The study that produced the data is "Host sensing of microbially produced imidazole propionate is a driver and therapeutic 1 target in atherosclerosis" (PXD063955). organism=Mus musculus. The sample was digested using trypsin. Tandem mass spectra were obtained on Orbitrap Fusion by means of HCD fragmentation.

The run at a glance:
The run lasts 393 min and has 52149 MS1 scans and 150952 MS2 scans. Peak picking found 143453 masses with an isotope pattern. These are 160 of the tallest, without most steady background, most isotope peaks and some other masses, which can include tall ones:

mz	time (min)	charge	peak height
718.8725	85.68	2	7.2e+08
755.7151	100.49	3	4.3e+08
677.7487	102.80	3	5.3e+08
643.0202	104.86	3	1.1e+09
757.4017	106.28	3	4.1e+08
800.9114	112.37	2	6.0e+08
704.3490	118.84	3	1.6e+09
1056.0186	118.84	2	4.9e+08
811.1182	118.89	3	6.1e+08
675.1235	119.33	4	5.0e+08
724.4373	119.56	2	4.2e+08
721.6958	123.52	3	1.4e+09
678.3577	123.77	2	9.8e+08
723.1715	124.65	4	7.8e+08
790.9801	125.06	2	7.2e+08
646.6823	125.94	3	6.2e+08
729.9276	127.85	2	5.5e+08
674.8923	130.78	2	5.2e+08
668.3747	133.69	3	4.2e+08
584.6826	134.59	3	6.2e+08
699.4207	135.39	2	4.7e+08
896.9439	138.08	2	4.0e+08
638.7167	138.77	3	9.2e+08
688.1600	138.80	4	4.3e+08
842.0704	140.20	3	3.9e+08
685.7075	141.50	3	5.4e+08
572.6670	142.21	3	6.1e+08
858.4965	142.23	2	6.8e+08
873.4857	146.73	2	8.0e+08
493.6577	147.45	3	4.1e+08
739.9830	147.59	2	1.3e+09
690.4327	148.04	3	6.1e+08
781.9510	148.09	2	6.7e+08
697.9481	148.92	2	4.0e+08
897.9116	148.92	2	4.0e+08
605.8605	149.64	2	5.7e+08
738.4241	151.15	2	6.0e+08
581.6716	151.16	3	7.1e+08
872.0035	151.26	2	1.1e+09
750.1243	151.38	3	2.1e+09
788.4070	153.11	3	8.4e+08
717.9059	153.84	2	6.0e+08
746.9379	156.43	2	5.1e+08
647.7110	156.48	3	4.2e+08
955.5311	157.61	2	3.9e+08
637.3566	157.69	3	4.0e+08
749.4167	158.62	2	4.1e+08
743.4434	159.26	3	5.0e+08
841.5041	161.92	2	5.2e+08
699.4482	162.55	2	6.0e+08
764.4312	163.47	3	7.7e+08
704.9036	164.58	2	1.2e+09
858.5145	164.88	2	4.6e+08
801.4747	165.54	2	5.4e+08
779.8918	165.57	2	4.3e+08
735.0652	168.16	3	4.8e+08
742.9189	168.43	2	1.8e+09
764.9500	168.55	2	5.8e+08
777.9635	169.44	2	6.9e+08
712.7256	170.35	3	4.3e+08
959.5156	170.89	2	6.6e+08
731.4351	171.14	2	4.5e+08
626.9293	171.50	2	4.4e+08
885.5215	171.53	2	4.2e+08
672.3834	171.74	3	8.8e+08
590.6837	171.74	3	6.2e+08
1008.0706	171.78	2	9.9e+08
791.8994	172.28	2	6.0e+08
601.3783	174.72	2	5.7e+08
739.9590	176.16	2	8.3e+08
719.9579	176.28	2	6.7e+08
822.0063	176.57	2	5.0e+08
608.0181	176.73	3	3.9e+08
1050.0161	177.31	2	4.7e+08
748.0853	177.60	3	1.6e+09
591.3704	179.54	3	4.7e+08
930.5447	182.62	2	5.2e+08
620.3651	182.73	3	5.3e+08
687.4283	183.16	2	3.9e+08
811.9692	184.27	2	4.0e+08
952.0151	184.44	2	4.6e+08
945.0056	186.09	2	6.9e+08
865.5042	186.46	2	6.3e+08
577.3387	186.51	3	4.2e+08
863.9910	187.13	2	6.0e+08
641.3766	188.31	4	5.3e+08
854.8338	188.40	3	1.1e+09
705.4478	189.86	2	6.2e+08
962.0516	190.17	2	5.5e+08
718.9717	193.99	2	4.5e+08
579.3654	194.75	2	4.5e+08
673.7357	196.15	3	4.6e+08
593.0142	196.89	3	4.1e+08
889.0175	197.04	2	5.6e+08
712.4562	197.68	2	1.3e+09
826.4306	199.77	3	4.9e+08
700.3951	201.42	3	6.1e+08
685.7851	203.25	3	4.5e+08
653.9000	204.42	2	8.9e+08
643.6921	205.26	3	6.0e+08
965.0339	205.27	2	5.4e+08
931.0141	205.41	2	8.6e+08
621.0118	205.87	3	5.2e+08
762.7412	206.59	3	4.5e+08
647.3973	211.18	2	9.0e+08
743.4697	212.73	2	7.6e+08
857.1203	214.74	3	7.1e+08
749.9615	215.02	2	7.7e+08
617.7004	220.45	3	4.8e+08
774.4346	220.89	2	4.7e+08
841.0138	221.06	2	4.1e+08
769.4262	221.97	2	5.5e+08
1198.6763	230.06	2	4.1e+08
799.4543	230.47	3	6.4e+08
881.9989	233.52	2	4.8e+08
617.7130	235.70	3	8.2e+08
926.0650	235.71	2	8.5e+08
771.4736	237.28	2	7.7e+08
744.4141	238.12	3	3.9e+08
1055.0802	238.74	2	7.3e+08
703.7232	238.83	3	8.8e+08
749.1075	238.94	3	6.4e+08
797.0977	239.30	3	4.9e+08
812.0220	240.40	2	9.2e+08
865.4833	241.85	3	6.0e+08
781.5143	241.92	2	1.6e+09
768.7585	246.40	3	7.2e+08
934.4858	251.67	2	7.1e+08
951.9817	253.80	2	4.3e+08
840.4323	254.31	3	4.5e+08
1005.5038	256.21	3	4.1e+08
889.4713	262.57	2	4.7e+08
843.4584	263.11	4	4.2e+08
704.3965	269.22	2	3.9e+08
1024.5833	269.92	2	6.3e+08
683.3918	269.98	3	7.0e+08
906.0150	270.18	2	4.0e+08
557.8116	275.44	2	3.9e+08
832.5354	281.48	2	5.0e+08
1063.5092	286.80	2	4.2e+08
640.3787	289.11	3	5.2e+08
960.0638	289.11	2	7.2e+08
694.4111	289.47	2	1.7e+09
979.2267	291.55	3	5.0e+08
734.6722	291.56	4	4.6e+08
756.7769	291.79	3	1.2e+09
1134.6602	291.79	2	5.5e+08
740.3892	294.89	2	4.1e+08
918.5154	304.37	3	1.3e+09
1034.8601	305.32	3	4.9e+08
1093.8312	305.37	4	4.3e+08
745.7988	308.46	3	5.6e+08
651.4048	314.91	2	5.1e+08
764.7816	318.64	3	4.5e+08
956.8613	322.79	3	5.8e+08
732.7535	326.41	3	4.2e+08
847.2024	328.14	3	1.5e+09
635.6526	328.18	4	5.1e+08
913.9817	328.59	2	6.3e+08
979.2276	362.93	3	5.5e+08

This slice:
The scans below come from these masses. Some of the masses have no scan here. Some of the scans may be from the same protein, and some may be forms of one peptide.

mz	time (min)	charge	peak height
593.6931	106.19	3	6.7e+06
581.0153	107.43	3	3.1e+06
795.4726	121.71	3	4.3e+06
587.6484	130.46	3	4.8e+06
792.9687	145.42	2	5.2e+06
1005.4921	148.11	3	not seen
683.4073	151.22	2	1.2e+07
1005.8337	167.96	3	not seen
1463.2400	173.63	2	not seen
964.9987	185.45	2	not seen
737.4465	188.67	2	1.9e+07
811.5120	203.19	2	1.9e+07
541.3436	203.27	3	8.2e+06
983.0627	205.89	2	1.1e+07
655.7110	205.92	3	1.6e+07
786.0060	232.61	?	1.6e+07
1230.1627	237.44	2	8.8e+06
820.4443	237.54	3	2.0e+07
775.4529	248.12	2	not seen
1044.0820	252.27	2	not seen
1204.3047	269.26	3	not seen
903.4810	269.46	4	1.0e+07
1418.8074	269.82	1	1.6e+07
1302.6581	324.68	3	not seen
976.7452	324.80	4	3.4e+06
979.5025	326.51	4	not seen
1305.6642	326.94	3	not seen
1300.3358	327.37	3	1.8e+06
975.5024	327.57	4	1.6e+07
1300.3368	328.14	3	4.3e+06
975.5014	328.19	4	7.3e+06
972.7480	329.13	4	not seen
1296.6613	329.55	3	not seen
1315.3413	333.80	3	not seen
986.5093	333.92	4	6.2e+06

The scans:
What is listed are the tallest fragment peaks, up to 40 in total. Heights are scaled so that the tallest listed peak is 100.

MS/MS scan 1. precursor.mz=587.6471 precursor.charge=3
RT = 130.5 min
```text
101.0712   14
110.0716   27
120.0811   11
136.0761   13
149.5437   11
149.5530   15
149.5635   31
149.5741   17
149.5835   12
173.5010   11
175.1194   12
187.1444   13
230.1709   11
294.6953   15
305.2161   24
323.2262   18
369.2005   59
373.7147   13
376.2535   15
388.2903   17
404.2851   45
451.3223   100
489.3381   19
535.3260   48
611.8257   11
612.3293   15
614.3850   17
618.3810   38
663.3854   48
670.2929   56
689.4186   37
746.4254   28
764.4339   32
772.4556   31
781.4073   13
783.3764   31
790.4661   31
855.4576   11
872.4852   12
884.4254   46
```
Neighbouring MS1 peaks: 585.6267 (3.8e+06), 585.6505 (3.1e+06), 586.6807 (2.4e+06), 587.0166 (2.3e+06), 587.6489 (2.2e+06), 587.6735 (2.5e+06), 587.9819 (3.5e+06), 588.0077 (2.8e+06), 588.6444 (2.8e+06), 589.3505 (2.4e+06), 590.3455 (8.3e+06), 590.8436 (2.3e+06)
Labelled peaks:
- 175.1194: y1+
- 369.2005: y3+
- 670.2929: y6+
- 783.3764: y7+
- 884.4254: y8+
- 404.2851: b1+
- 535.3260: b2+
- 663.3854: b3+
- 764.4339: b4+
- 746.4254: b4-H2O+
- 101.0712: imm Q
- 110.0716: imm H
- 305.2161: cleaved tag
Possible identities: {"[+304.2071]-VMQTLTLGEDHGR": 0.99}

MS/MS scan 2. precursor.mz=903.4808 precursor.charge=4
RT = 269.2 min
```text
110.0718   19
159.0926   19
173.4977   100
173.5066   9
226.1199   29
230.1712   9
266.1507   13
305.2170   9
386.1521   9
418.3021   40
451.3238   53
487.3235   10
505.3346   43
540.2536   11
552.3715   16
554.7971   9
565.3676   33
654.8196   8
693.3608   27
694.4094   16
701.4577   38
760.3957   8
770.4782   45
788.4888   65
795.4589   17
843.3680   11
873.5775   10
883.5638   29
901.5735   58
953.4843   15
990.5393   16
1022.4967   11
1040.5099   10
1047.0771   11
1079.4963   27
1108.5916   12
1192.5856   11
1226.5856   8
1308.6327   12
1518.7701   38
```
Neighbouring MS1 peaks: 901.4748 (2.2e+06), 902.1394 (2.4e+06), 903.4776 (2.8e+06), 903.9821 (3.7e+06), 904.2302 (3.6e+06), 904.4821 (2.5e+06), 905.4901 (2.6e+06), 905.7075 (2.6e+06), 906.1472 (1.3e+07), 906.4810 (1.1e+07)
Labelled peaks:
- 451.3238: y1+
- 565.3676: y2+
- 694.4094: y3+
- 795.4589: y4+
- 1308.6327: y9+
- 654.8196: y9++
- 1518.7701: y11+
- 418.3021: b1+
- 505.3346: b2+
- 701.4577: b4+
- 788.4888: b5+
- 901.5735: b6+
- 990.5393: b16++
- 1047.0771: b17++
- 487.3235: b2-H2O+
- 770.4782: b5-H2O+
- 883.5638: b6-H2O+
- 873.5775: a6+
- 226.1199: PQ internal
- 386.1521: PQC[+57.0215] internal
- 110.0718: imm H
- 305.2170: cleaved tag
Possible identities: {"[+304.2071]-ISPVSLPQC[+57.0215]ATGEVVHIPIGPEDDTENK[+304.2071]": 0.90}

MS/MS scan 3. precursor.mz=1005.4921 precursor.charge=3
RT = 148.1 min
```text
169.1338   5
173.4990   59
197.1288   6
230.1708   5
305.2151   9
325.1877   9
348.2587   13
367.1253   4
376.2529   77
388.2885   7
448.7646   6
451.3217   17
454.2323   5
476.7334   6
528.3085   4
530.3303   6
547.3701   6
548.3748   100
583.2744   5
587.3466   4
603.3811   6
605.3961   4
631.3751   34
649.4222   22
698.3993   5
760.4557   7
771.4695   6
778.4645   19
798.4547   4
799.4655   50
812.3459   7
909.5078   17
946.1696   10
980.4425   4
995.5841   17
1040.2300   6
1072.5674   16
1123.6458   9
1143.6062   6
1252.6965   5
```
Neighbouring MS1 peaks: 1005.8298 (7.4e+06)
Labelled peaks:
- 451.3217: y1+
- 548.3748: y2+
- 649.4222: y3+
- 778.4645: y4+
- 909.5078: y5+
- 1072.5674: y6+
- 1143.6062: y7+
- 376.2529: b1+
- 530.3303: b3+
- 631.3751: b4+
- 799.4655: b6+
- 995.5841: b8+
- 1123.6458: b9+
- 1252.6965: b10+
- 760.4557: y4-H2O+
- 348.2587: a1+
- 603.3811: a4+
- 771.4695: a6+
- 169.1338: PV-CO internal
- 197.1288: PV internal
- 325.1877: PVQ internal
- 454.2323: PVQE internal
- 583.2744: PVQEE internal
- 305.2151: cleaved tag
Possible identities: {"[+304.2071]-APGTPAPVQEENDC[+57.0215]TAYMETPK[+304.2071]": 0.90}

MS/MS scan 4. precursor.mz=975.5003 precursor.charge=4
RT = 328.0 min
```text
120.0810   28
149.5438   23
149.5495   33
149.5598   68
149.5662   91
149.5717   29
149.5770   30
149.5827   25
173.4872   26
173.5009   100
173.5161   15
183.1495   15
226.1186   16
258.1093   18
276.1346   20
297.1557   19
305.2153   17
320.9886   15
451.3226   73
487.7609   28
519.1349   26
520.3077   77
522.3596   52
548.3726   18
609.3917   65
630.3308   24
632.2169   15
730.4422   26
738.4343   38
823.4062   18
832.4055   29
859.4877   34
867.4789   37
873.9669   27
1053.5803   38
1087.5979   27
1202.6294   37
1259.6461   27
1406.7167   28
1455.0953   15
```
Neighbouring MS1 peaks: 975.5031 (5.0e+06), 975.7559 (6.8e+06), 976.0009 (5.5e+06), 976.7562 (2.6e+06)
Labelled peaks:
- 451.3226: y1+
- 522.3596: y2+
- 609.3917: y3+
- 738.4343: y4+
- 867.4789: y5+
- 1053.5803: y7+
- 873.9669: y15++
- 520.3077: b2+
- 730.4422: b4+
- 859.4877: b5+
- 1087.5979: b7+
- 1202.6294: b8+
- 1259.6461: b9+
- 1406.7167: b10+
- 226.1186: QP internal
- 258.1093: QE internal
- 276.1346: FQ internal
- 297.1557: PAGA internal
- 120.0810: imm F
- 305.2153: cleaved tag
Possible identities: {"[+304.2071]-SQPLEDLDGFQELFQTPAGASNPVSVEESAK[+304.2071]": 0.90}

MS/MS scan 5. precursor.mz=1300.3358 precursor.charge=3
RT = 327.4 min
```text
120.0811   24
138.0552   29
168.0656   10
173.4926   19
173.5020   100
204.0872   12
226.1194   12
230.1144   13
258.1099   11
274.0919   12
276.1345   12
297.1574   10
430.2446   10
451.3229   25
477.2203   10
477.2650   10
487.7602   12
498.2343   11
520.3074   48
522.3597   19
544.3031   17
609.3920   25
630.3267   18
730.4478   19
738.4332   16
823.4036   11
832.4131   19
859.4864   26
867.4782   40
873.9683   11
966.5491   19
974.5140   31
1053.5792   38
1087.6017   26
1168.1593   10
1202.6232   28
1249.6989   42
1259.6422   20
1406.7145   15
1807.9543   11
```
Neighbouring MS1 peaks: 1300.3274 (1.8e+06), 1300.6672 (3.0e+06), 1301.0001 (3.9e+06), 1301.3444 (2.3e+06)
The same neutral mass as scan 4, in a different charge state. The peaks in common include that scan's b10+, y1+, y2+, y3+, y4+, y5+, y7+ and y15++.
Labelled peaks:
- 451.3229: y1+
- 522.3597: y2+
- 609.3920: y3+
- 738.4332: y4+
- 867.4782: y5+
- 966.5491: y6+
- 1053.5792: y7+
- 1249.6989: y9+
- 873.9683: y15++
- 520.3074: b2+
- 730.4478: b4+
- 859.4864: b5+
- 974.5140: b6+
- 1087.6017: b7+
- 1202.6232: b8+
- 1259.6422: b9+
- 1406.7145: b10+
- 226.1194: QP internal
- 230.1144: QT internal
- 258.1099: QE internal
- 276.1345: FQ internal
- 297.1574: PAGA internal
- 498.2343: PAGASN internal
- 120.0811: imm F
Possible identities: {"[+304.2071]-SQPLEDLDGFQELFQTPAGASNPVSVEESAK[+304.2071]": 0.99}

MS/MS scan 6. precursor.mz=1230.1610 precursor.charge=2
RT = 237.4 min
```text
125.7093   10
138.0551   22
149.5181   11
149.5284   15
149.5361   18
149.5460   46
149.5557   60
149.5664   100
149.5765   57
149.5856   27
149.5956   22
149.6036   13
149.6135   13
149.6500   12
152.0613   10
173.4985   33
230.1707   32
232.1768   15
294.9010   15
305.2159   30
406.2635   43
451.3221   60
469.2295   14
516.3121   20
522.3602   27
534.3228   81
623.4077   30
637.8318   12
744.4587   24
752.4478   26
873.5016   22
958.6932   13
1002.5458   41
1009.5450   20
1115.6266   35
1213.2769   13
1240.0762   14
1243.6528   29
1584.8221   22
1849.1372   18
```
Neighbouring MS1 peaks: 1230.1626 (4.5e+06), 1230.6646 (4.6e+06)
Labelled peaks:
- 451.3221: y1+
- 522.3602: y2+
- 623.4077: y3+
- 752.4478: y4+
- 1009.5450: y6+
- 1243.6528: y8+
- 406.2635: b1+
- 534.3228: b2+
- 744.4587: b4+
- 873.5016: b5+
- 1002.5458: b6+
- 1115.6266: b7+
- 516.3121: b2-H2O+
- 469.2295: PLEE internal
- 305.2159: cleaved tag
Possible identities: {"[+304.2071]-TQPLEELTSFQEETAK[+304.2071]": 0.99}

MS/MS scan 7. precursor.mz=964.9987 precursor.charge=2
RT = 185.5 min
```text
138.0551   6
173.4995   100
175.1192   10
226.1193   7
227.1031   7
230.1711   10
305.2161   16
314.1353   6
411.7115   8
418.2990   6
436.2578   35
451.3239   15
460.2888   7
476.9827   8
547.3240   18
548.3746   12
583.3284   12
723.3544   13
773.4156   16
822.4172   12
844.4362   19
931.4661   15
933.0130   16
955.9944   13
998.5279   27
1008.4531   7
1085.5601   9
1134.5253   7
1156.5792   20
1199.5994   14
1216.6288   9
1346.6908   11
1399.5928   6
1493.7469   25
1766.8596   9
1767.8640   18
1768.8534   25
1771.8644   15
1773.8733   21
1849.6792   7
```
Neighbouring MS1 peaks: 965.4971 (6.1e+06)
Labelled peaks:
- 175.1192: y1+
- 460.2888: y4+
- 547.3240: y5+
- 773.4156: y7+
- 998.5279: y9+
- 1085.5601: y10+
- 1199.5994: y11+
- 1493.7469: y13+
- 436.2578: b1+
- 583.3284: b2+
- 844.4362: b4+
- 931.4661: b5+
- 1156.5792: b7+
- 955.9944: precursor-H2O++
- 226.1193: PQ internal
- 227.1031: PE internal
- 314.1353: PES internal
- 305.2161: cleaved tag
Possible identities: {"[+304.2071]-MFFNSPQPESAITR": 0.99}

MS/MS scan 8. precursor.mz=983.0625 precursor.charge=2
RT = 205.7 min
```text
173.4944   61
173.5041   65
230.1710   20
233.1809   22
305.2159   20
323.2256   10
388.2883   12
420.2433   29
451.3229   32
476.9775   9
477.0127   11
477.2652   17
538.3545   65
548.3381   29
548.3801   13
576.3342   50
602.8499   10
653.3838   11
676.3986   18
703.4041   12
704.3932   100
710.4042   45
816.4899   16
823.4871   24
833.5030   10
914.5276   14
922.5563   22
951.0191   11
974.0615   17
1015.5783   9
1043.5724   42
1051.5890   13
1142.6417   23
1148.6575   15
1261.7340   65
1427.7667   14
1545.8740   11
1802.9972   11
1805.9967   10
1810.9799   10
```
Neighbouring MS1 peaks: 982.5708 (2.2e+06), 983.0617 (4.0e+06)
Labelled peaks:
- 451.3229: y1+
- 538.3545: y2+
- 653.3838: y3+
- 710.4042: y4+
- 823.4871: y5+
- 922.5563: y6+
- 1261.7340: y9+
- 1545.8740: y12+
- 420.2433: b1+
- 477.2652: b2+
- 576.3342: b3+
- 704.3932: b4+
- 914.5276: b6+
- 1043.5724: b7+
- 1142.6417: b8+
- 1427.7667: b11+
- 548.3381: a3+
- 676.3986: a4+
- 1015.5783: a7+
- 974.0615: precursor-H2O++
- 305.2159: cleaved tag
Possible identities: {"[+304.2071]-DGVQPLEVLGDSK[+304.2071]": 0.99}

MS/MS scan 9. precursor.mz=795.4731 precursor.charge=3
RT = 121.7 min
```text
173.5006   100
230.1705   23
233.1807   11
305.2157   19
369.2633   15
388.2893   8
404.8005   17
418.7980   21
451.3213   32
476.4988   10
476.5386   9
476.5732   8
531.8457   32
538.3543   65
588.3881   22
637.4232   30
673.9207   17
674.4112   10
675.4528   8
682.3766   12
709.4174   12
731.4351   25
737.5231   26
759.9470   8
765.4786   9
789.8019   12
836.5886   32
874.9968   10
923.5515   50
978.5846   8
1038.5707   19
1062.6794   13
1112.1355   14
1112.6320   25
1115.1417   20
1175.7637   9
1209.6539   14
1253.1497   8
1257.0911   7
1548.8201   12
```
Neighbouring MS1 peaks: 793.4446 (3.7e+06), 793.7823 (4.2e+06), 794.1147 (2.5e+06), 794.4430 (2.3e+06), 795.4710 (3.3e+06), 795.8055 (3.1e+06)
Labelled peaks:
- 451.3213: y1+
- 538.3543: y2+
- 637.4232: y3+
- 765.4786: y4+
- 923.5515: y6+
- 1038.5707: y7+
- 1209.6539: y9+
- 1548.8201: y12+
- 737.5231: b1+
- 369.2633: b1++
- 836.5886: b2+
- 418.7980: b2++
- 1062.6794: b4+
- 531.8457: b4++
- 1175.7637: b5+
- 588.3881: b5++
- 673.9207: b7++
- 731.4351: b8++
- 759.9470: b9++
- 789.8019: precursor-NH3+++
- 305.2157: cleaved tag
Possible identities: {"[+304.2071]-K[+304.2071]VPEIGNN[+0.9840]GTQVSK[+304.2071]": 0.98}

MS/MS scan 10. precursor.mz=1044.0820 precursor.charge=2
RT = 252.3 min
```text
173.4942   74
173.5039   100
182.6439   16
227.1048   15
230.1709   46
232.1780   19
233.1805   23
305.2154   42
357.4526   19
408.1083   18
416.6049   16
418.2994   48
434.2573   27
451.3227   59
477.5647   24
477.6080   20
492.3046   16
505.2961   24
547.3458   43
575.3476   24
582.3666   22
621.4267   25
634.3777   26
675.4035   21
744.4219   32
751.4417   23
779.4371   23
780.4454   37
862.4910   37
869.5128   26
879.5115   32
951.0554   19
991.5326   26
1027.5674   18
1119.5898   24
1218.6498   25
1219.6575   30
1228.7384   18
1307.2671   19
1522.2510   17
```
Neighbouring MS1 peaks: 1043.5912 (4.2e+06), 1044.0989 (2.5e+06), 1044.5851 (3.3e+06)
Labelled peaks:
- 451.3227: y1+
- 582.3666: y2+
- 869.5128: y5+
- 418.2994: b1+
- 547.3458: b2+
- 634.3777: b3+
- 862.4910: b5+
- 991.5326: b6+
- 1119.5898: b7+
- 1218.6498: b8+
- 305.2154: cleaved tag
- 1219.6575: b8+ iso1
Possible identities: {"[+304.2071]-LESVEEQVSTVMK[+304.2071]": 0.99}

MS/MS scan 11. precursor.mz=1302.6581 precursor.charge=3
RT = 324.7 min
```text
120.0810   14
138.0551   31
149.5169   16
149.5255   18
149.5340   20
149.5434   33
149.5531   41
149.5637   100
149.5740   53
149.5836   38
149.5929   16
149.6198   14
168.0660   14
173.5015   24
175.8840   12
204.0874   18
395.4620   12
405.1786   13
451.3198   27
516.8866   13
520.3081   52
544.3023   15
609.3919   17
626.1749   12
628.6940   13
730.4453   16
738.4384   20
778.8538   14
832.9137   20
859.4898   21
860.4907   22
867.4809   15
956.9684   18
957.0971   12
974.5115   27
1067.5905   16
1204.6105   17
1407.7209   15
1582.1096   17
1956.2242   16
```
Labelled peaks:
- 451.3198: y1+
- 609.3919: y3+
- 738.4384: y4+
- 867.4809: y5+
- 1067.5905: y7+
- 520.3081: b2+
- 730.4453: b4+
- 859.4898: b5+
- 974.5115: b6+
- 405.1786: FQE internal
- 120.0810: imm F
- 860.4907: b5+ iso1
Possible identities: {"[+304.2071]-SQPLEDLDGFQELFQTPAGASDSVTVEESAK[+304.2071] via the M+2 peak": 0.40, "[+304.2071]-SQPLEDLDGFQ[+0.9840]ELFQTPAGASDSVTVEESAK[+304.2071] via the M+1 peak": 0.35, "[+304.2071]-SQPLEDLDGFQELFQ[+0.9840]TPAGASDSVTVEESAK[+304.2071] via the M+1 peak": 0.15}
The extra dalton could be deamidation or an isotope peak.

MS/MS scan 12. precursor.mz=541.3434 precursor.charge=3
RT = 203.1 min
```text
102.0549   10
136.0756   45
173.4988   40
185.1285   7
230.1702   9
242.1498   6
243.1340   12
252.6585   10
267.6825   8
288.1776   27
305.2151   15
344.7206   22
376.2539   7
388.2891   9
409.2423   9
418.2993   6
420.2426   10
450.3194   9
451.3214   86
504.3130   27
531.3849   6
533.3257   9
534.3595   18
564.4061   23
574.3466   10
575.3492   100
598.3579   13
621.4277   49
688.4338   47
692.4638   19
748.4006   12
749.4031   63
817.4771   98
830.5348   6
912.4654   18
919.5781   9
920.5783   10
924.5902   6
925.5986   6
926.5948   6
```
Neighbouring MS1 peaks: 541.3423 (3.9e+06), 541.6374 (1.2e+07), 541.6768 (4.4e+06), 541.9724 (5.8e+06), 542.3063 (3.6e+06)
Labelled peaks:
- 451.3214: y1+
- 564.4061: y2+
- 621.4277: y3+
- 692.4638: y4+
- 376.2539: b1+
- 504.3130: b2+
- 575.3492: b3+
- 688.4338: b4+
- 817.4771: b5+
- 185.1285: AL internal
- 242.1498: LAG internal
- 243.1340: LE internal
- 102.0549: imm E
- 305.2151: cleaved tag
Possible identities: {"[+304.2071]-AQALELAGLK[+304.2071]": 0.99}

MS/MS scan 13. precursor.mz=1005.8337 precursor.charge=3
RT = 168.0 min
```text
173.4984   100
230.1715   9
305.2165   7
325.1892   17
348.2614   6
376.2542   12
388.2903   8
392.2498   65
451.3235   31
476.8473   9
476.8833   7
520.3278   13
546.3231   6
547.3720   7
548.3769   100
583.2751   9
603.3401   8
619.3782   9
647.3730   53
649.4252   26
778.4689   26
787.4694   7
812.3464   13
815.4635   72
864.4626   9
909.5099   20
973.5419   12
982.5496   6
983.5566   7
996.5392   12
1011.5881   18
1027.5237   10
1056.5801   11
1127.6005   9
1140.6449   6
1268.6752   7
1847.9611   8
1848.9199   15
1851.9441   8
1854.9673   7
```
Labelled peaks:
- 451.3235: y1+
- 548.3769: y2+
- 649.4252: y3+
- 778.4689: y4+
- 909.5099: y5+
- 1056.5801: y6+
- 392.2498: b1+
- 546.3231: b3+
- 647.3730: b4+
- 815.4635: b6+
- 1011.5881: b8+
- 619.3782: a4+
- 787.4694: a6+
- 325.1892: PVQ internal
- 583.2751: PVQEE internal
- 305.2165: cleaved tag
Possible identities: {"[+304.2071]-SPGTPAPVQEENDC[+57.0215]TAFMETPK[+304.2071] via the M+1 peak": 0.95}

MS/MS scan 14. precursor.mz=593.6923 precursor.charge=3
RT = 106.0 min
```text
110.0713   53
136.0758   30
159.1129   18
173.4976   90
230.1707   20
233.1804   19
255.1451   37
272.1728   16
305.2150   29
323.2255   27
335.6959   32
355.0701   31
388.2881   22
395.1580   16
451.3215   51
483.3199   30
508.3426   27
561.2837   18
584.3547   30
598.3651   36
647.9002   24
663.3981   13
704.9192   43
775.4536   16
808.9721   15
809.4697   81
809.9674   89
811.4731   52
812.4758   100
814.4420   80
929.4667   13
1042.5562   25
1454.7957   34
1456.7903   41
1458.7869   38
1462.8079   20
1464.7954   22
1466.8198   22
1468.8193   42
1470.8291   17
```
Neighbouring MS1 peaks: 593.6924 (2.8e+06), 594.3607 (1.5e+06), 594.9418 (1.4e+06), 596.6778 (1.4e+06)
Labelled peaks:
- 272.1728: y2+
- 584.3547: y5+
- 814.4420: y7+
- 929.4667: y8+
- 1042.5562: y9+
- 483.3199: b3++
- 598.3651: b5++
- 647.9002: b6++
- 704.9192: b7++
- 255.1451: y2-NH3+
- 305.2150: cleaved tag
Possible identities: {"[+304.2071]-K[+304.2071]LDTEVNVPR": 0.99}

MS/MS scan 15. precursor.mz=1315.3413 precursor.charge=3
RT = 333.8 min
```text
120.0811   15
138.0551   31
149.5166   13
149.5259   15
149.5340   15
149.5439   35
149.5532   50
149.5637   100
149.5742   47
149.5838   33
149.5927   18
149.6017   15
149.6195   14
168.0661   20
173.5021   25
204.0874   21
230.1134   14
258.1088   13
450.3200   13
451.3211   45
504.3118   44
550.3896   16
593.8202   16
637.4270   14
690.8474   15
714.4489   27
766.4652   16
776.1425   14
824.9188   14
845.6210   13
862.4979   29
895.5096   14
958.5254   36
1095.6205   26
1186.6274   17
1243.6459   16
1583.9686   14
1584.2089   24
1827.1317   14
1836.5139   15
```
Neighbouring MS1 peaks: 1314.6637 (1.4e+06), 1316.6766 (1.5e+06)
Labelled peaks:
- 451.3211: y1+
- 550.3896: y2+
- 637.4270: y3+
- 766.4652: y4+
- 895.5096: y5+
- 1095.6205: y7+
- 504.3118: b2+
- 714.4489: b4+
- 958.5254: b6+
- 1186.6274: b8+
- 1243.6459: b9+
- 120.0811: imm F
Possible identities: {"[+304.2071]-AQPLEDLDGFQELFQTPAGANDSVTVEESVK[+304.2071] via the M+1 peak": 0.60, "[+304.2071]-AQPLEDLDGFQELFQTPAGAN[+0.9840]DSVTVEESVK[+304.2071]": 0.15, "[+304.2071]-AQPLEDLDGFQ[+0.9840]ELFQTPAGANDSVTVEESVK[+304.2071]": 0.10}
The extra dalton could be deamidation or an isotope peak.

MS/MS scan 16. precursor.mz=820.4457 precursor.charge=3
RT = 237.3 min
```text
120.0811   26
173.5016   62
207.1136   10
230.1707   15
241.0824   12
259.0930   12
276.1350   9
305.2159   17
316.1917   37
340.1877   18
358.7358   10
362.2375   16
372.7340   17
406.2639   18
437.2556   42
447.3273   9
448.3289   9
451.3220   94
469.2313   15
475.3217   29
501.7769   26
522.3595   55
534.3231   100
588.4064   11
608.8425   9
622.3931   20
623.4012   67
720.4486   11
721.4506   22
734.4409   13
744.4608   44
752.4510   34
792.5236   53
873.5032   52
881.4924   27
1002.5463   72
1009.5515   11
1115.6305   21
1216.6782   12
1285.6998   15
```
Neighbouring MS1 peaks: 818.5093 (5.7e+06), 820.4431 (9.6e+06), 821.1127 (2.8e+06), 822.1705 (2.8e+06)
Same neutral mass as scan 6, in a different charge state and at about the same time. Shared peaks include that scan's b5+, b6+, b7+, y1+, y2+, y3+, y4+ and y6+.
Labelled peaks:
- 451.3220: y1+
- 522.3595: y2+
- 623.4012: y3+
- 752.4510: y4+
- 881.4924: y5+
- 1009.5515: y6+
- 406.2639: b1+
- 534.3231: b2+
- 744.4608: b4+
- 873.5032: b5+
- 1002.5463: b6+
- 1115.6305: b7+
- 1216.6782: b8+
- 734.4409: y4-H2O+
- 1285.6998: b9-H2O+
- 241.0824: EE-H2O internal
- 259.0930: EE internal
- 276.1350: FQ internal
- 340.1877: PLE internal
- 469.2313: PLEE internal
- 120.0811: imm F
- 305.2159: cleaved tag
Possible identities: {"[+304.2071]-TQPLEELTSFQEETAK[+304.2071]": 0.99}

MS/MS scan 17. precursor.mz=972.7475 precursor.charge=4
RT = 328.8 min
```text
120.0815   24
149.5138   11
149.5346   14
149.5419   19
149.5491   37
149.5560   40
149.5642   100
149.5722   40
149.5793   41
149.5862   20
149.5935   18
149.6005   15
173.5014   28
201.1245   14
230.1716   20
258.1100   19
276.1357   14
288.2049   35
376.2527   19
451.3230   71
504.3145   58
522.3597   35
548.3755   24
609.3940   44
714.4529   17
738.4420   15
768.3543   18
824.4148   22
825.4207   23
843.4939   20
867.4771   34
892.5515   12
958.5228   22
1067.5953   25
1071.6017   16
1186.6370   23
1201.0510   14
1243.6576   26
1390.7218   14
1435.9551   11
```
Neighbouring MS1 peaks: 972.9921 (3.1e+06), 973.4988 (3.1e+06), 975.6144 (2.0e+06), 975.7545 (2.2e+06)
Labelled peaks:
- 451.3230: y1+
- 522.3597: y2+
- 609.3940: y3+
- 738.4420: y4+
- 867.4771: y5+
- 1067.5953: y7+
- 376.2527: b1+
- 504.3145: b2+
- 714.4529: b4+
- 843.4939: b5+
- 958.5228: b6+
- 1071.6017: b7+
- 1186.6370: b8+
- 1243.6576: b9+
- 1390.7218: b10+
- 201.1245: VT internal
- 258.1100: QE internal
- 276.1357: FQ internal
- 120.0815: imm F
Possible identities: {"[+304.2071]-AQPLEDLDGFQELFQTPAGASDSVTVEESAK[+304.2071]": 0.99}

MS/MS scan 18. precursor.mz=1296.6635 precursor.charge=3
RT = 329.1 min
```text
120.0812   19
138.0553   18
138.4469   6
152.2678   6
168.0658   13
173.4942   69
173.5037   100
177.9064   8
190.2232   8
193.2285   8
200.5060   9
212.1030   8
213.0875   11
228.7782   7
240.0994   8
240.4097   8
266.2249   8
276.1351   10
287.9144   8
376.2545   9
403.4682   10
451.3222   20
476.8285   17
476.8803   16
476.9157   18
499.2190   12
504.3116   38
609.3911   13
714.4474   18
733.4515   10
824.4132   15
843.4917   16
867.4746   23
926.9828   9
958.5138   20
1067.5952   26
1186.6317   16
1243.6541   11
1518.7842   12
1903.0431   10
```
The same neutral mass as scan 17, at another charge and at about the same time. Recurring here: that scan's b5+, b6+, b8+, b9+, y1+, y3+, y5+ and y7+.
Labelled peaks:
- 451.3222: y1+
- 609.3911: y3+
- 867.4746: y5+
- 1067.5952: y7+
- 926.9828: y16++
- 376.2545: b1+
- 504.3116: b2+
- 714.4474: b4+
- 843.4917: b5+
- 958.5138: b6+
- 1186.6317: b8+
- 1243.6541: b9+
- 1518.7842: b11+
- 499.2190: PAGASD internal
- 120.0812: imm F
Possible identities: {"[+304.2071]-AQPLEDLDGFQELFQTPAGASDSVTVEESAK[+304.2071]": 0.90}

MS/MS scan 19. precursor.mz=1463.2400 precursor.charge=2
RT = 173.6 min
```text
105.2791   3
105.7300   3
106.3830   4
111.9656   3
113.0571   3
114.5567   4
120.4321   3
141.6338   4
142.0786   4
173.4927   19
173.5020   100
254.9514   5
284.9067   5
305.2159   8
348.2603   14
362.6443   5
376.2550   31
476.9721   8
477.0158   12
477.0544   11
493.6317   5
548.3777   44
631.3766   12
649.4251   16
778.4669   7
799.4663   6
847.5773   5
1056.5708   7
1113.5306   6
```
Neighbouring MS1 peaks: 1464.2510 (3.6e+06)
Labelled peaks:
- 548.3777: y2+
- 649.4251: y3+
- 778.4669: y4+
- 1056.5708: y6+
- 376.2550: b1+
- 631.3766: b4+
- 799.4663: b6+
- 348.2603: a1+
- 305.2159: cleaved tag
Possible identities: {"[+304.2071]-APGTPAPVQEENDSTAFMETPK[+304.2071]": 0.90}

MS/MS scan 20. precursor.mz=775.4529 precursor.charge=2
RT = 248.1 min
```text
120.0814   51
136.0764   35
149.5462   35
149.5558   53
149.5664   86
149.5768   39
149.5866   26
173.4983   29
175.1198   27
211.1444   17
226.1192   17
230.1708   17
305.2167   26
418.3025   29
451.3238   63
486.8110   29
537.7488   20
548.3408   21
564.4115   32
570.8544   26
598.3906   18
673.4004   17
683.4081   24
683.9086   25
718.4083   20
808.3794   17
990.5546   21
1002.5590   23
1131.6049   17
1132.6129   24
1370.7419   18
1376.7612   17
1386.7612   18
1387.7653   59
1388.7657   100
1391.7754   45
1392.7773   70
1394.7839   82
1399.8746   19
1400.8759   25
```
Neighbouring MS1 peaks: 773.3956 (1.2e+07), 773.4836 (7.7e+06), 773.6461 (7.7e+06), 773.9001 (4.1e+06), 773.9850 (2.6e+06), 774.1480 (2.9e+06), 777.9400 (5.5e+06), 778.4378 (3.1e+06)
Labelled peaks:
- 175.1198: y1+
- 673.4004: y6+
- 1002.5590: y9+
- 1131.6049: y10+
- 418.3025: b1+
- 990.5546: b6+
- 305.2167: cleaved tag
- 1132.6129: y10+ iso1
Possible identities: {"[+304.2071]-LESIENLTGLR via the M+1 peak": 0.85}

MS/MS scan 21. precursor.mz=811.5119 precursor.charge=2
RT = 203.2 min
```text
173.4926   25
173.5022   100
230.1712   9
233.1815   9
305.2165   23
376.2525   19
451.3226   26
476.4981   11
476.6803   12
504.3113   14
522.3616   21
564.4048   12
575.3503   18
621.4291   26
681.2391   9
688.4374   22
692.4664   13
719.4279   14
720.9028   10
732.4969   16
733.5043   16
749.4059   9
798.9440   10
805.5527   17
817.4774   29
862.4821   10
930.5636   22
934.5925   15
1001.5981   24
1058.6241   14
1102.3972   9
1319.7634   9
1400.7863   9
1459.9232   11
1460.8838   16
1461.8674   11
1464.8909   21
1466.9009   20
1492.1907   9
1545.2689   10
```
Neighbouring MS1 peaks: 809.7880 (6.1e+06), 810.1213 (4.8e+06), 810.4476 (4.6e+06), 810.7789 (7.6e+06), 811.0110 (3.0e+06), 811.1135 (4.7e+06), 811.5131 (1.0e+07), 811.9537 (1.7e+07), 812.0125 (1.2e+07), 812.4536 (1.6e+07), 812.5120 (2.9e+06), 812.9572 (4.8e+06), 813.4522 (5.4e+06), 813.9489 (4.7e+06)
Same neutral mass as scan 12, at another charge and at about the same time. Recurring here: scan 12's b2+, b3+, b4+, b5+, y1+, y2+, y3+ and y4+.
Labelled peaks:
- 451.3226: y1+
- 564.4048: y2+
- 621.4291: y3+
- 692.4664: y4+
- 805.5527: y5+
- 934.5925: y6+
- 376.2525: b1+
- 504.3113: b2+
- 575.3503: b3+
- 688.4374: b4+
- 817.4774: b5+
- 930.5636: b6+
- 1001.5981: b7+
- 1058.6241: b8+
- 305.2165: cleaved tag
Possible identities: {"[+304.2071]-AQALELAGLK[+304.2071]": 0.99}

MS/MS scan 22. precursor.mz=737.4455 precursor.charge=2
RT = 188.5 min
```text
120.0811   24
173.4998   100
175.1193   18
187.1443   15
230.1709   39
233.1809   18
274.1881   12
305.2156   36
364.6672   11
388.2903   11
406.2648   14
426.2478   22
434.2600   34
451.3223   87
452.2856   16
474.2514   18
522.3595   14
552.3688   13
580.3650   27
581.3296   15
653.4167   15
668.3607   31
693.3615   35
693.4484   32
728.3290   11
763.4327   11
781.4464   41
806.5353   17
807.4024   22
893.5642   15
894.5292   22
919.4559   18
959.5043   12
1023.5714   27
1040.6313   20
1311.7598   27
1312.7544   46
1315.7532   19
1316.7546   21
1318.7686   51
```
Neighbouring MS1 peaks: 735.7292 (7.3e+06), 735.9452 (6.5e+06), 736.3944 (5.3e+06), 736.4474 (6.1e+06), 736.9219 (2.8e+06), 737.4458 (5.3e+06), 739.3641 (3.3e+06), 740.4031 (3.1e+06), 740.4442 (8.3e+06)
Labelled peaks:
- 451.3223: y1+
- 580.3650: y2+
- 693.4484: y3+
- 806.5353: y4+
- 893.5642: y5+
- 1040.6313: y6+
- 434.2600: b1+
- 581.3296: b2+
- 668.3607: b3+
- 781.4464: b4+
- 894.5292: b5+
- 1023.5714: b6+
- 763.4327: b4-H2O+
- 406.2648: a1+
- 120.0811: imm F
- 305.2156: cleaved tag
Possible identities: {"[+304.2071]-EFSILEK[+304.2071]": 0.99}

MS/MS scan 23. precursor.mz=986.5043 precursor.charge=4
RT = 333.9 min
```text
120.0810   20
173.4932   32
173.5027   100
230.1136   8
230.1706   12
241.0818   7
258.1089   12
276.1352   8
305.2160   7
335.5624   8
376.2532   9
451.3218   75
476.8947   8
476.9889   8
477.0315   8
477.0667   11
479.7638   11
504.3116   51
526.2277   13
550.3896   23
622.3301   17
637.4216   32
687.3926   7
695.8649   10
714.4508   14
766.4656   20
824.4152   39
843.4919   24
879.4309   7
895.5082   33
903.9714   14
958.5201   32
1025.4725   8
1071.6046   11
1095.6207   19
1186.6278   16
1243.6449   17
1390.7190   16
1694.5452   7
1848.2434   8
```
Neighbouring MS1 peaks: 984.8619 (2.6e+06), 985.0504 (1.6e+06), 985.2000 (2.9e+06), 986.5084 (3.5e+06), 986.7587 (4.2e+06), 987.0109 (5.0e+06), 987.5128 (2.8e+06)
Labelled peaks:
- 451.3218: y1+
- 550.3896: y2+
- 637.4216: y3+
- 766.4656: y4+
- 895.5082: y5+
- 1095.6207: y7+
- 903.9714: y15++
- 376.2532: b1+
- 504.3116: b2+
- 714.4508: b4+
- 843.4919: b5+
- 958.5201: b6+
- 1071.6046: b7+
- 1186.6278: b8+
- 1243.6449: b9+
- 1390.7190: b10+
- 230.1136: QT internal
- 258.1089: QE internal
- 276.1352: FQ internal
- 526.2277: PAGAND internal
- 120.0810: imm F
- 305.2160: cleaved tag
Possible identities: {"[+304.2071]-AQPLEDLDGFQELFQTPAGANDSVTVEESVK[+304.2071]": 0.90}

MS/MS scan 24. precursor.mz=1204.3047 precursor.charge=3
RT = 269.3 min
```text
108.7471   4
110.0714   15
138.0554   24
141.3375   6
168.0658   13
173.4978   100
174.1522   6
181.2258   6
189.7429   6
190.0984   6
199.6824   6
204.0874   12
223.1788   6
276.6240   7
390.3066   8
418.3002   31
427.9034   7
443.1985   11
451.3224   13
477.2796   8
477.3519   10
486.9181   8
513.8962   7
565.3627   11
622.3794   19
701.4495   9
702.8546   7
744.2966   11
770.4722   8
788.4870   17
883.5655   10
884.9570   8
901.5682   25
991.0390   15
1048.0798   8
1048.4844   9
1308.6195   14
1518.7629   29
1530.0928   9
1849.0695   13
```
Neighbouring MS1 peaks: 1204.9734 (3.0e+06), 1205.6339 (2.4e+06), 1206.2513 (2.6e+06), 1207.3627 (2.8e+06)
Same neutral mass as scan 2, in a different charge state and at about the same time. The peaks in common include that scan's b1+, b4+, b5+, b6+, y1+, y2+, y9+ and y11+.
Labelled peaks:
- 451.3224: y1+
- 565.3627: y2+
- 1308.6195: y9+
- 1518.7629: y11+
- 884.9570: y13++
- 418.3002: b1+
- 701.4495: b4+
- 788.4870: b5+
- 901.5682: b6+
- 702.8546: y10-NH3++
- 770.4722: b5-H2O+
- 883.5655: b6-H2O+
- 390.3066: a1+
- 110.0714: imm H
Possible identities: {"[+304.2071]-ISPVSLPQC[+57.0215]ATGEVVHIPIGPEDDTENK[+304.2071]": 0.90}

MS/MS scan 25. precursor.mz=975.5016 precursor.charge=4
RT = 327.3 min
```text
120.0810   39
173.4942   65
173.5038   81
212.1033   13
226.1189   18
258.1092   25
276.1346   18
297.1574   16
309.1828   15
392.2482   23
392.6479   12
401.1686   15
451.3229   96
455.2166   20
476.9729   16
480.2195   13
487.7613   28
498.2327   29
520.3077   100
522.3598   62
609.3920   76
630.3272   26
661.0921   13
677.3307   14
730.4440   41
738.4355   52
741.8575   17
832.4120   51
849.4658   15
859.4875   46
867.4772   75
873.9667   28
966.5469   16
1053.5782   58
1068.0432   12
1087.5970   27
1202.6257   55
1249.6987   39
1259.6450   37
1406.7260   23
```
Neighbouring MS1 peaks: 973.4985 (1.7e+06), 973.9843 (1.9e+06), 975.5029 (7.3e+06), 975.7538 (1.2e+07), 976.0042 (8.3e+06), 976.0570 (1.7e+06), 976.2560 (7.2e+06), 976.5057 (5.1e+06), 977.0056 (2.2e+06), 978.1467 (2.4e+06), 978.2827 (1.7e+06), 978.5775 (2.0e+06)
The same precursor as scan 4. Recurring here: that scan's b10+, y1+, y2+, y3+, y4+, y5+, y7+ and y15++.
Labelled peaks:
- 451.3229: y1+
- 522.3598: y2+
- 609.3920: y3+
- 738.4355: y4+
- 867.4772: y5+
- 966.5469: y6+
- 1053.5782: y7+
- 1249.6987: y9+
- 873.9667: y15++
- 392.2482: b1+
- 520.3077: b2+
- 730.4440: b4+
- 859.4875: b5+
- 1087.5970: b7+
- 1202.6257: b8+
- 1259.6450: b9+
- 1406.7260: b10+
- 849.4658: y5-H2O+
- 212.1033: NP internal
- 226.1189: QP internal
- 258.1092: QE internal
- 276.1346: FQ internal
- 297.1574: PAGA internal
- 401.1686: DLDG internal
- 455.2166: PLED internal
- 498.2327: PAGASN internal
- 120.0810: imm F
Possible identities: {"[+304.2071]-SQPLEDLDGFQELFQTPAGASNPVSVEESAK[+304.2071]": 0.99}

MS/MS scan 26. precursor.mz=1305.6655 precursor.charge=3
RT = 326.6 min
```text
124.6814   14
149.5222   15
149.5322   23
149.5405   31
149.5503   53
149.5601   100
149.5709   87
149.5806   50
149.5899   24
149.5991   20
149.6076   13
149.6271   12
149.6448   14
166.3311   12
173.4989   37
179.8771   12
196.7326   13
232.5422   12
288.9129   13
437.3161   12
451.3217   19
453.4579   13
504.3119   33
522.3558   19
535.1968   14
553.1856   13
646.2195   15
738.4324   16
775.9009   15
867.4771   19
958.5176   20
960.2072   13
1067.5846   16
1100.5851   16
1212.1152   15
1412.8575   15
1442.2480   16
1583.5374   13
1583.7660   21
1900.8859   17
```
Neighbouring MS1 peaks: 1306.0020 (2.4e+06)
Labelled peaks:
- 451.3217: y1+
- 522.3558: y2+
- 738.4324: y4+
- 867.4771: y5+
- 1067.5846: y7+
- 504.3119: b2+
- 958.5176: b6+
Possible identities: {"[+304.2071]-AQPLEDLDGFQELFQTPAGANDSVTVEESAK[+304.2071]": 0.60}

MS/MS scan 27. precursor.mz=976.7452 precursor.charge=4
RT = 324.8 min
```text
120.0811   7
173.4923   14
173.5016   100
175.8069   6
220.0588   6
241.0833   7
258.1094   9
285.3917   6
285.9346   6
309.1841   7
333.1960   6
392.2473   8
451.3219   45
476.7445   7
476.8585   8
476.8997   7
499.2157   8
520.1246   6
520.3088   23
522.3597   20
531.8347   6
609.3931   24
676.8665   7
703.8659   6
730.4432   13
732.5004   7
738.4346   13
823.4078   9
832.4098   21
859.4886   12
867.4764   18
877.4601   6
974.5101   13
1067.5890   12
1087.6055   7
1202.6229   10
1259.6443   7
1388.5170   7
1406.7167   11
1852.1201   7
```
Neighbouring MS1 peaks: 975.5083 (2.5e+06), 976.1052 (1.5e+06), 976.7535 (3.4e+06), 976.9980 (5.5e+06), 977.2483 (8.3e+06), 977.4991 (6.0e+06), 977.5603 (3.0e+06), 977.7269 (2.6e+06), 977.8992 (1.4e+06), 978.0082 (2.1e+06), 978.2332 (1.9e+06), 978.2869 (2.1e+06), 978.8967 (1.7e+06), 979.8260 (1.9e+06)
Labelled peaks:
- 451.3219: y1+
- 522.3597: y2+
- 609.3931: y3+
- 738.4346: y4+
- 867.4764: y5+
- 1067.5890: y7+
- 392.2473: b1+
- 520.3088: b2+
- 730.4432: b4+
- 859.4886: b5+
- 974.5101: b6+
- 1087.6055: b7+
- 1202.6229: b8+
- 1259.6443: b9+
- 1406.7167: b10+
- 258.1094: QE internal
- 499.2157: PAGASD internal
- 120.0811: imm F
Possible identities: {"[+304.2071]-SQPLEDLDGFQELFQTPAGASDSVTVEESAK[+304.2071]": 0.99}

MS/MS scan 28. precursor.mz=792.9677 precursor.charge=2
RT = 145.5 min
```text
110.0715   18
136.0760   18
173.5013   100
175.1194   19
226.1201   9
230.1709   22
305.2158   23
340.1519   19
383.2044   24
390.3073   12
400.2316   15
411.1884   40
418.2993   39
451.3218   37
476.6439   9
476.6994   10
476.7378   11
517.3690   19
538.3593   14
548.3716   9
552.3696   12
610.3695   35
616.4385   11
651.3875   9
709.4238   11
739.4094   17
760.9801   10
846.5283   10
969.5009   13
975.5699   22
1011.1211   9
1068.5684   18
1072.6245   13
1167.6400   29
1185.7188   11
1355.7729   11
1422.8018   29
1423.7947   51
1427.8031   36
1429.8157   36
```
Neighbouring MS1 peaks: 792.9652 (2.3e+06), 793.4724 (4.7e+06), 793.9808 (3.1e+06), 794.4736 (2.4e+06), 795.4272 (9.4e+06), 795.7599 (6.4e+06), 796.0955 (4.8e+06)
Labelled peaks:
- 175.1194: y1+
- 400.2316: y3+
- 610.3695: y5+
- 739.4094: y6+
- 969.5009: y8+
- 1068.5684: y9+
- 1167.6400: y10+
- 418.2993: b1+
- 517.3690: b2+
- 616.4385: b3+
- 846.5283: b5+
- 975.5699: b6+
- 1072.6245: b7+
- 1185.7188: b8+
- 383.2044: y3-NH3+
- 476.7378: y8-NH3++
- 390.3073: a1+
- 305.2158: cleaved tag
Possible identities: {"[+304.2071]-LVVTEEPIPQR": 0.99}

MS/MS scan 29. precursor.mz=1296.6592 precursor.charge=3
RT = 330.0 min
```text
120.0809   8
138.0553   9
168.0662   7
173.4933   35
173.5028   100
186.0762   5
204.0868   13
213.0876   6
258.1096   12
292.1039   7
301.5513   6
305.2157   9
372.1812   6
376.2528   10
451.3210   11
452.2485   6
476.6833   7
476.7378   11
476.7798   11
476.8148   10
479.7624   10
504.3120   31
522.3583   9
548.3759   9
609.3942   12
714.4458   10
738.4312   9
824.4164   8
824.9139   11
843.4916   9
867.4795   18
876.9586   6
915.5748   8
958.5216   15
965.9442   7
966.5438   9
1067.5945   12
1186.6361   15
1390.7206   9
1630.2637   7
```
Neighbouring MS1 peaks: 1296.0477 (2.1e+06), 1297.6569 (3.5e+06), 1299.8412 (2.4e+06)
The same neutral mass as scan 17, in a different charge state. The peaks in common include scan 17's b8+, b10+, y1+, y2+, y3+, y4+, y5+ and y7+.
Labelled peaks:
- 451.3210: y1+
- 522.3583: y2+
- 609.3942: y3+
- 738.4312: y4+
- 867.4795: y5+
- 966.5438: y6+
- 1067.5945: y7+
- 376.2528: b1+
- 504.3120: b2+
- 714.4458: b4+
- 843.4916: b5+
- 958.5216: b6+
- 1186.6361: b8+
- 1390.7206: b10+
- 120.0809: imm F
- 305.2157: cleaved tag
Possible identities: {"[+304.2071]-AQPLEDLDGFQELFQTPAGASDSVTVEESAK[+304.2071]": 0.90}

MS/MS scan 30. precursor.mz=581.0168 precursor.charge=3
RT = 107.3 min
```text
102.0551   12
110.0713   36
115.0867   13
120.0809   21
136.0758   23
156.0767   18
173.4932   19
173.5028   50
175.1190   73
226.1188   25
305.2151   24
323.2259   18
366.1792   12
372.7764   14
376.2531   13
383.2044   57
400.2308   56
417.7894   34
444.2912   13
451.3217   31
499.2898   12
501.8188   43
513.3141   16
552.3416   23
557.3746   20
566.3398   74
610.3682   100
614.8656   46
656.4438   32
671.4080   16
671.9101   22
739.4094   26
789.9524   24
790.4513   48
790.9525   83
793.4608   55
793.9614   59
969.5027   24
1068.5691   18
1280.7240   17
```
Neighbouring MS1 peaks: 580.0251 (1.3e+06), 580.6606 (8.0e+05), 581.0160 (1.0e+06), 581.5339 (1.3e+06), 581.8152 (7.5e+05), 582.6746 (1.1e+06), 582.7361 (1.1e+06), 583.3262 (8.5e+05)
Against scan 28, the neutral mass is about 156.11 Da heavier. Shared peaks include that scan's y1+, y3+, y5+, y6+, y8+ and y9+.
Labelled peaks:
- 175.1190: y1+
- 400.2308: y3+
- 513.3141: y4+
- 610.3682: y5+
- 739.4094: y6+
- 969.5027: y8+
- 1068.5691: y9+
- 1280.7240: y11+
- 501.8188: b6++
- 566.3398: b7++
- 614.8656: b8++
- 671.4080: b9++
- 383.2044: y3-NH3+
- 557.3746: b2-NH3+
- 656.4438: b3-NH3+
- 226.1188: PQ internal
- 102.0551: imm E
- 305.2151: cleaved tag
- 671.9101: b9++ iso1
Possible identities: {"[+304.2071]-RLVVTEEPIPQR": 0.99}

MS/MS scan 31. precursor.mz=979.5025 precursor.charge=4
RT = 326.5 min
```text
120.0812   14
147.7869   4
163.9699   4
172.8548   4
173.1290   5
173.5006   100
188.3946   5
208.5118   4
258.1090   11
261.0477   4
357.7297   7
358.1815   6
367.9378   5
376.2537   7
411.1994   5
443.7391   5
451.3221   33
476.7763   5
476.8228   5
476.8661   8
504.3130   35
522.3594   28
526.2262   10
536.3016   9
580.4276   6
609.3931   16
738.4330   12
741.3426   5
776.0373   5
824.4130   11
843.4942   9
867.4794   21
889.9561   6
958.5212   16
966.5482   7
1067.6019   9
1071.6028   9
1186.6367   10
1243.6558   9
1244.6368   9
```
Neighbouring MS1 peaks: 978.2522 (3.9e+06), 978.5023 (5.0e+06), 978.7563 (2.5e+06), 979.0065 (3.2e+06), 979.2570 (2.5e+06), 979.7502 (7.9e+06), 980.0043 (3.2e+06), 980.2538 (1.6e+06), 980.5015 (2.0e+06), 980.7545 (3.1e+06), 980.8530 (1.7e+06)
Labelled peaks:
- 451.3221: y1+
- 522.3594: y2+
- 609.3931: y3+
- 738.4330: y4+
- 867.4794: y5+
- 966.5482: y6+
- 1067.6019: y7+
- 889.9561: y15++
- 376.2537: b1+
- 504.3130: b2+
- 843.4942: b5+
- 958.5212: b6+
- 1071.6028: b7+
- 1186.6367: b8+
- 1243.6558: b9+
- 258.1090: QE internal
- 411.1994: PAGAN internal
- 526.2262: PAGAND internal
- 120.0812: imm F
Possible identities: {"[+304.2071]-AQPLEDLDGFQELFQTPAGANDSVTVEESAK[+304.2071]": 0.99}

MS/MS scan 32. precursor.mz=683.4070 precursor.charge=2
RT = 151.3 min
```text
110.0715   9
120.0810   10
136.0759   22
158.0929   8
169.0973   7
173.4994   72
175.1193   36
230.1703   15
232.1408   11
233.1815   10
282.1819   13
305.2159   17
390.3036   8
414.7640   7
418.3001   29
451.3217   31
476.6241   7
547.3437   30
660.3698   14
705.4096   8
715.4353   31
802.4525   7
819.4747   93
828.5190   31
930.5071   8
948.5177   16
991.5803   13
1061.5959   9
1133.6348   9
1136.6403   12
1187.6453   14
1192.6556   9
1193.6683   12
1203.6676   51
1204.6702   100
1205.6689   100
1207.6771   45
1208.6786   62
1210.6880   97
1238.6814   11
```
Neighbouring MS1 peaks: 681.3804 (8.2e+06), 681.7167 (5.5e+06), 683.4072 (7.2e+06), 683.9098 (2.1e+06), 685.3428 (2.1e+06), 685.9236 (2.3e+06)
Labelled peaks:
- 175.1193: y1+
- 819.4747: y7+
- 948.5177: y8+
- 418.3001: b1+
- 547.3437: b2+
- 715.4353: b4+
- 828.5190: b5+
- 991.5803: b6+
- 158.0929: y1-NH3+
- 802.4525: y7-NH3+
- 930.5071: y8-H2O+
- 390.3036: a1+
- 282.1819: PAI internal
- 136.0759: imm Y
- 305.2159: cleaved tag
Possible identities: {"[+304.2071]-LEPAIYVTR": 0.99}

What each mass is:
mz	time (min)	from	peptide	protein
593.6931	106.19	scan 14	[+304.2071]-K[+304.2071]LDTEVNVPR	Mki67
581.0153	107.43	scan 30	[+304.2071]-RLVVTEEPIPQR	Mki67
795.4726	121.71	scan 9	[+304.2071]-K[+304.2071]VPEIGNN[+0.9840]GTQVSK[+304.2071]	Mki67
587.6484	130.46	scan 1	[+304.2071]-VMQTLTLGEDHGR	Mki67
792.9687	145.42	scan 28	[+304.2071]-LVVTEEPIPQR	Mki67
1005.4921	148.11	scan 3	[+304.2071]-APGTPAPVQEENDC[+57.0215]TAYMETPK[+304.2071]	Mki67
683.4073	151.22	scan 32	[+304.2071]-LEPAIYVTR	Mki67
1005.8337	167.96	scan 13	[+304.2071]-SPGTPAPVQEENDC[+57.0215]TAFMETPK[+304.2071] via the M+1 peak	Mki67
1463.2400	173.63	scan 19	[+304.2071]-APGTPAPVQEENDSTAFMETPK[+304.2071]	Mki67
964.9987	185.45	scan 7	[+304.2071]-MFFNSPQPESAITR	Mki67
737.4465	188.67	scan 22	[+304.2071]-EFSILEK[+304.2071]	Mki67
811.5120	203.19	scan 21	[+304.2071]-AQALELAGLK[+304.2071]	Mki67
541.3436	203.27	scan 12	[+304.2071]-AQALELAGLK[+304.2071]	Mki67
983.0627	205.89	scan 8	[+304.2071]-DGVQPLEVLGDSK[+304.2071]	Mki67
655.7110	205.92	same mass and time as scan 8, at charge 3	[+304.2071]-DGVQPLEVLGDSK[+304.2071]	Mki67
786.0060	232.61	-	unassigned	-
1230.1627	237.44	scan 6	[+304.2071]-TQPLEELTSFQEETAK[+304.2071]	Mki67
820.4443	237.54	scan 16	[+304.2071]-TQPLEELTSFQEETAK[+304.2071]	Mki67
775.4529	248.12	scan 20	[+304.2071]-LESIENLTGLR via the M+1 peak	Mki67
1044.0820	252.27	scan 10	[+304.2071]-LESVEEQVSTVMK[+304.2071]	Mki67
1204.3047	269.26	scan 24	[+304.2071]-ISPVSLPQC[+57.0215]ATGEVVHIPIGPEDDTENK[+304.2071]	Mki67
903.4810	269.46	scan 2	[+304.2071]-ISPVSLPQC[+57.0215]ATGEVVHIPIGPEDDTENK[+304.2071]	Mki67
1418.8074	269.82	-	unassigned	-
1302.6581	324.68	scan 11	[+304.2071]-SQPLEDLDGFQELFQTPAGASDSVTVEESAK[+304.2071] via the M+2 peak (uncertain)	Mki67
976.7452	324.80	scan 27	[+304.2071]-SQPLEDLDGFQELFQTPAGASDSVTVEESAK[+304.2071]	Mki67
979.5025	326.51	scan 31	[+304.2071]-AQPLEDLDGFQELFQTPAGANDSVTVEESAK[+304.2071]	Mki67
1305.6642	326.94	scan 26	[+304.2071]-AQPLEDLDGFQELFQTPAGANDSVTVEESAK[+304.2071] (uncertain)	Mki67, if the peptide is right
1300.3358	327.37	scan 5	[+304.2071]-SQPLEDLDGFQELFQTPAGASNPVSVEESAK[+304.2071]	Mki67
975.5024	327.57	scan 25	[+304.2071]-SQPLEDLDGFQELFQTPAGASNPVSVEESAK[+304.2071]	Mki67
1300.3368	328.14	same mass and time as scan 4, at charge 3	[+304.2071]-SQPLEDLDGFQELFQTPAGASNPVSVEESAK[+304.2071]	Mki67
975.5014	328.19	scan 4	[+304.2071]-SQPLEDLDGFQELFQTPAGASNPVSVEESAK[+304.2071]	Mki67
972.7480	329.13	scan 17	[+304.2071]-AQPLEDLDGFQELFQTPAGASDSVTVEESAK[+304.2071]	Mki67
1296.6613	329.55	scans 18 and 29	[+304.2071]-AQPLEDLDGFQELFQTPAGASDSVTVEESAK[+304.2071]	Mki67
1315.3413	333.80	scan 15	[+304.2071]-AQPLEDLDGFQELFQTPAGANDSVTVEESVK[+304.2071] via the M+1 peak (uncertain)	Mki67
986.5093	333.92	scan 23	[+304.2071]-AQPLEDLDGFQELFQTPAGANDSVTVEESVK[+304.2071]	Mki67

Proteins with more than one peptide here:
- Scans 1, 2, 3, 4, 5, 6, 7, 8, 9, 10, 11, 12, 13, 14, 15, 16, 17, 18, 19, 20, 21, 22, 23, 24, 25, 27, 28, 29, 30, 31 and 32: 22 peptides of Proliferation marker protein Ki-67 (Mki67, E9PVX6). These scans cover residues 1156-1177, 1200-1230, 1320-1350, 1397-1418, 1421-1431, 1465-1478, 1733-1760, 1851-1857, 2030-2060, 2103-2124, 2147-2177, 2268-2298, 2345-2357, 2370-2378, 2491-2500, 2563-2574, 2628-2643, 2734-2743, 2815-2828, 2853-2865 and 2996-3008 of its 3177 residues. Scan 26 may belong here too.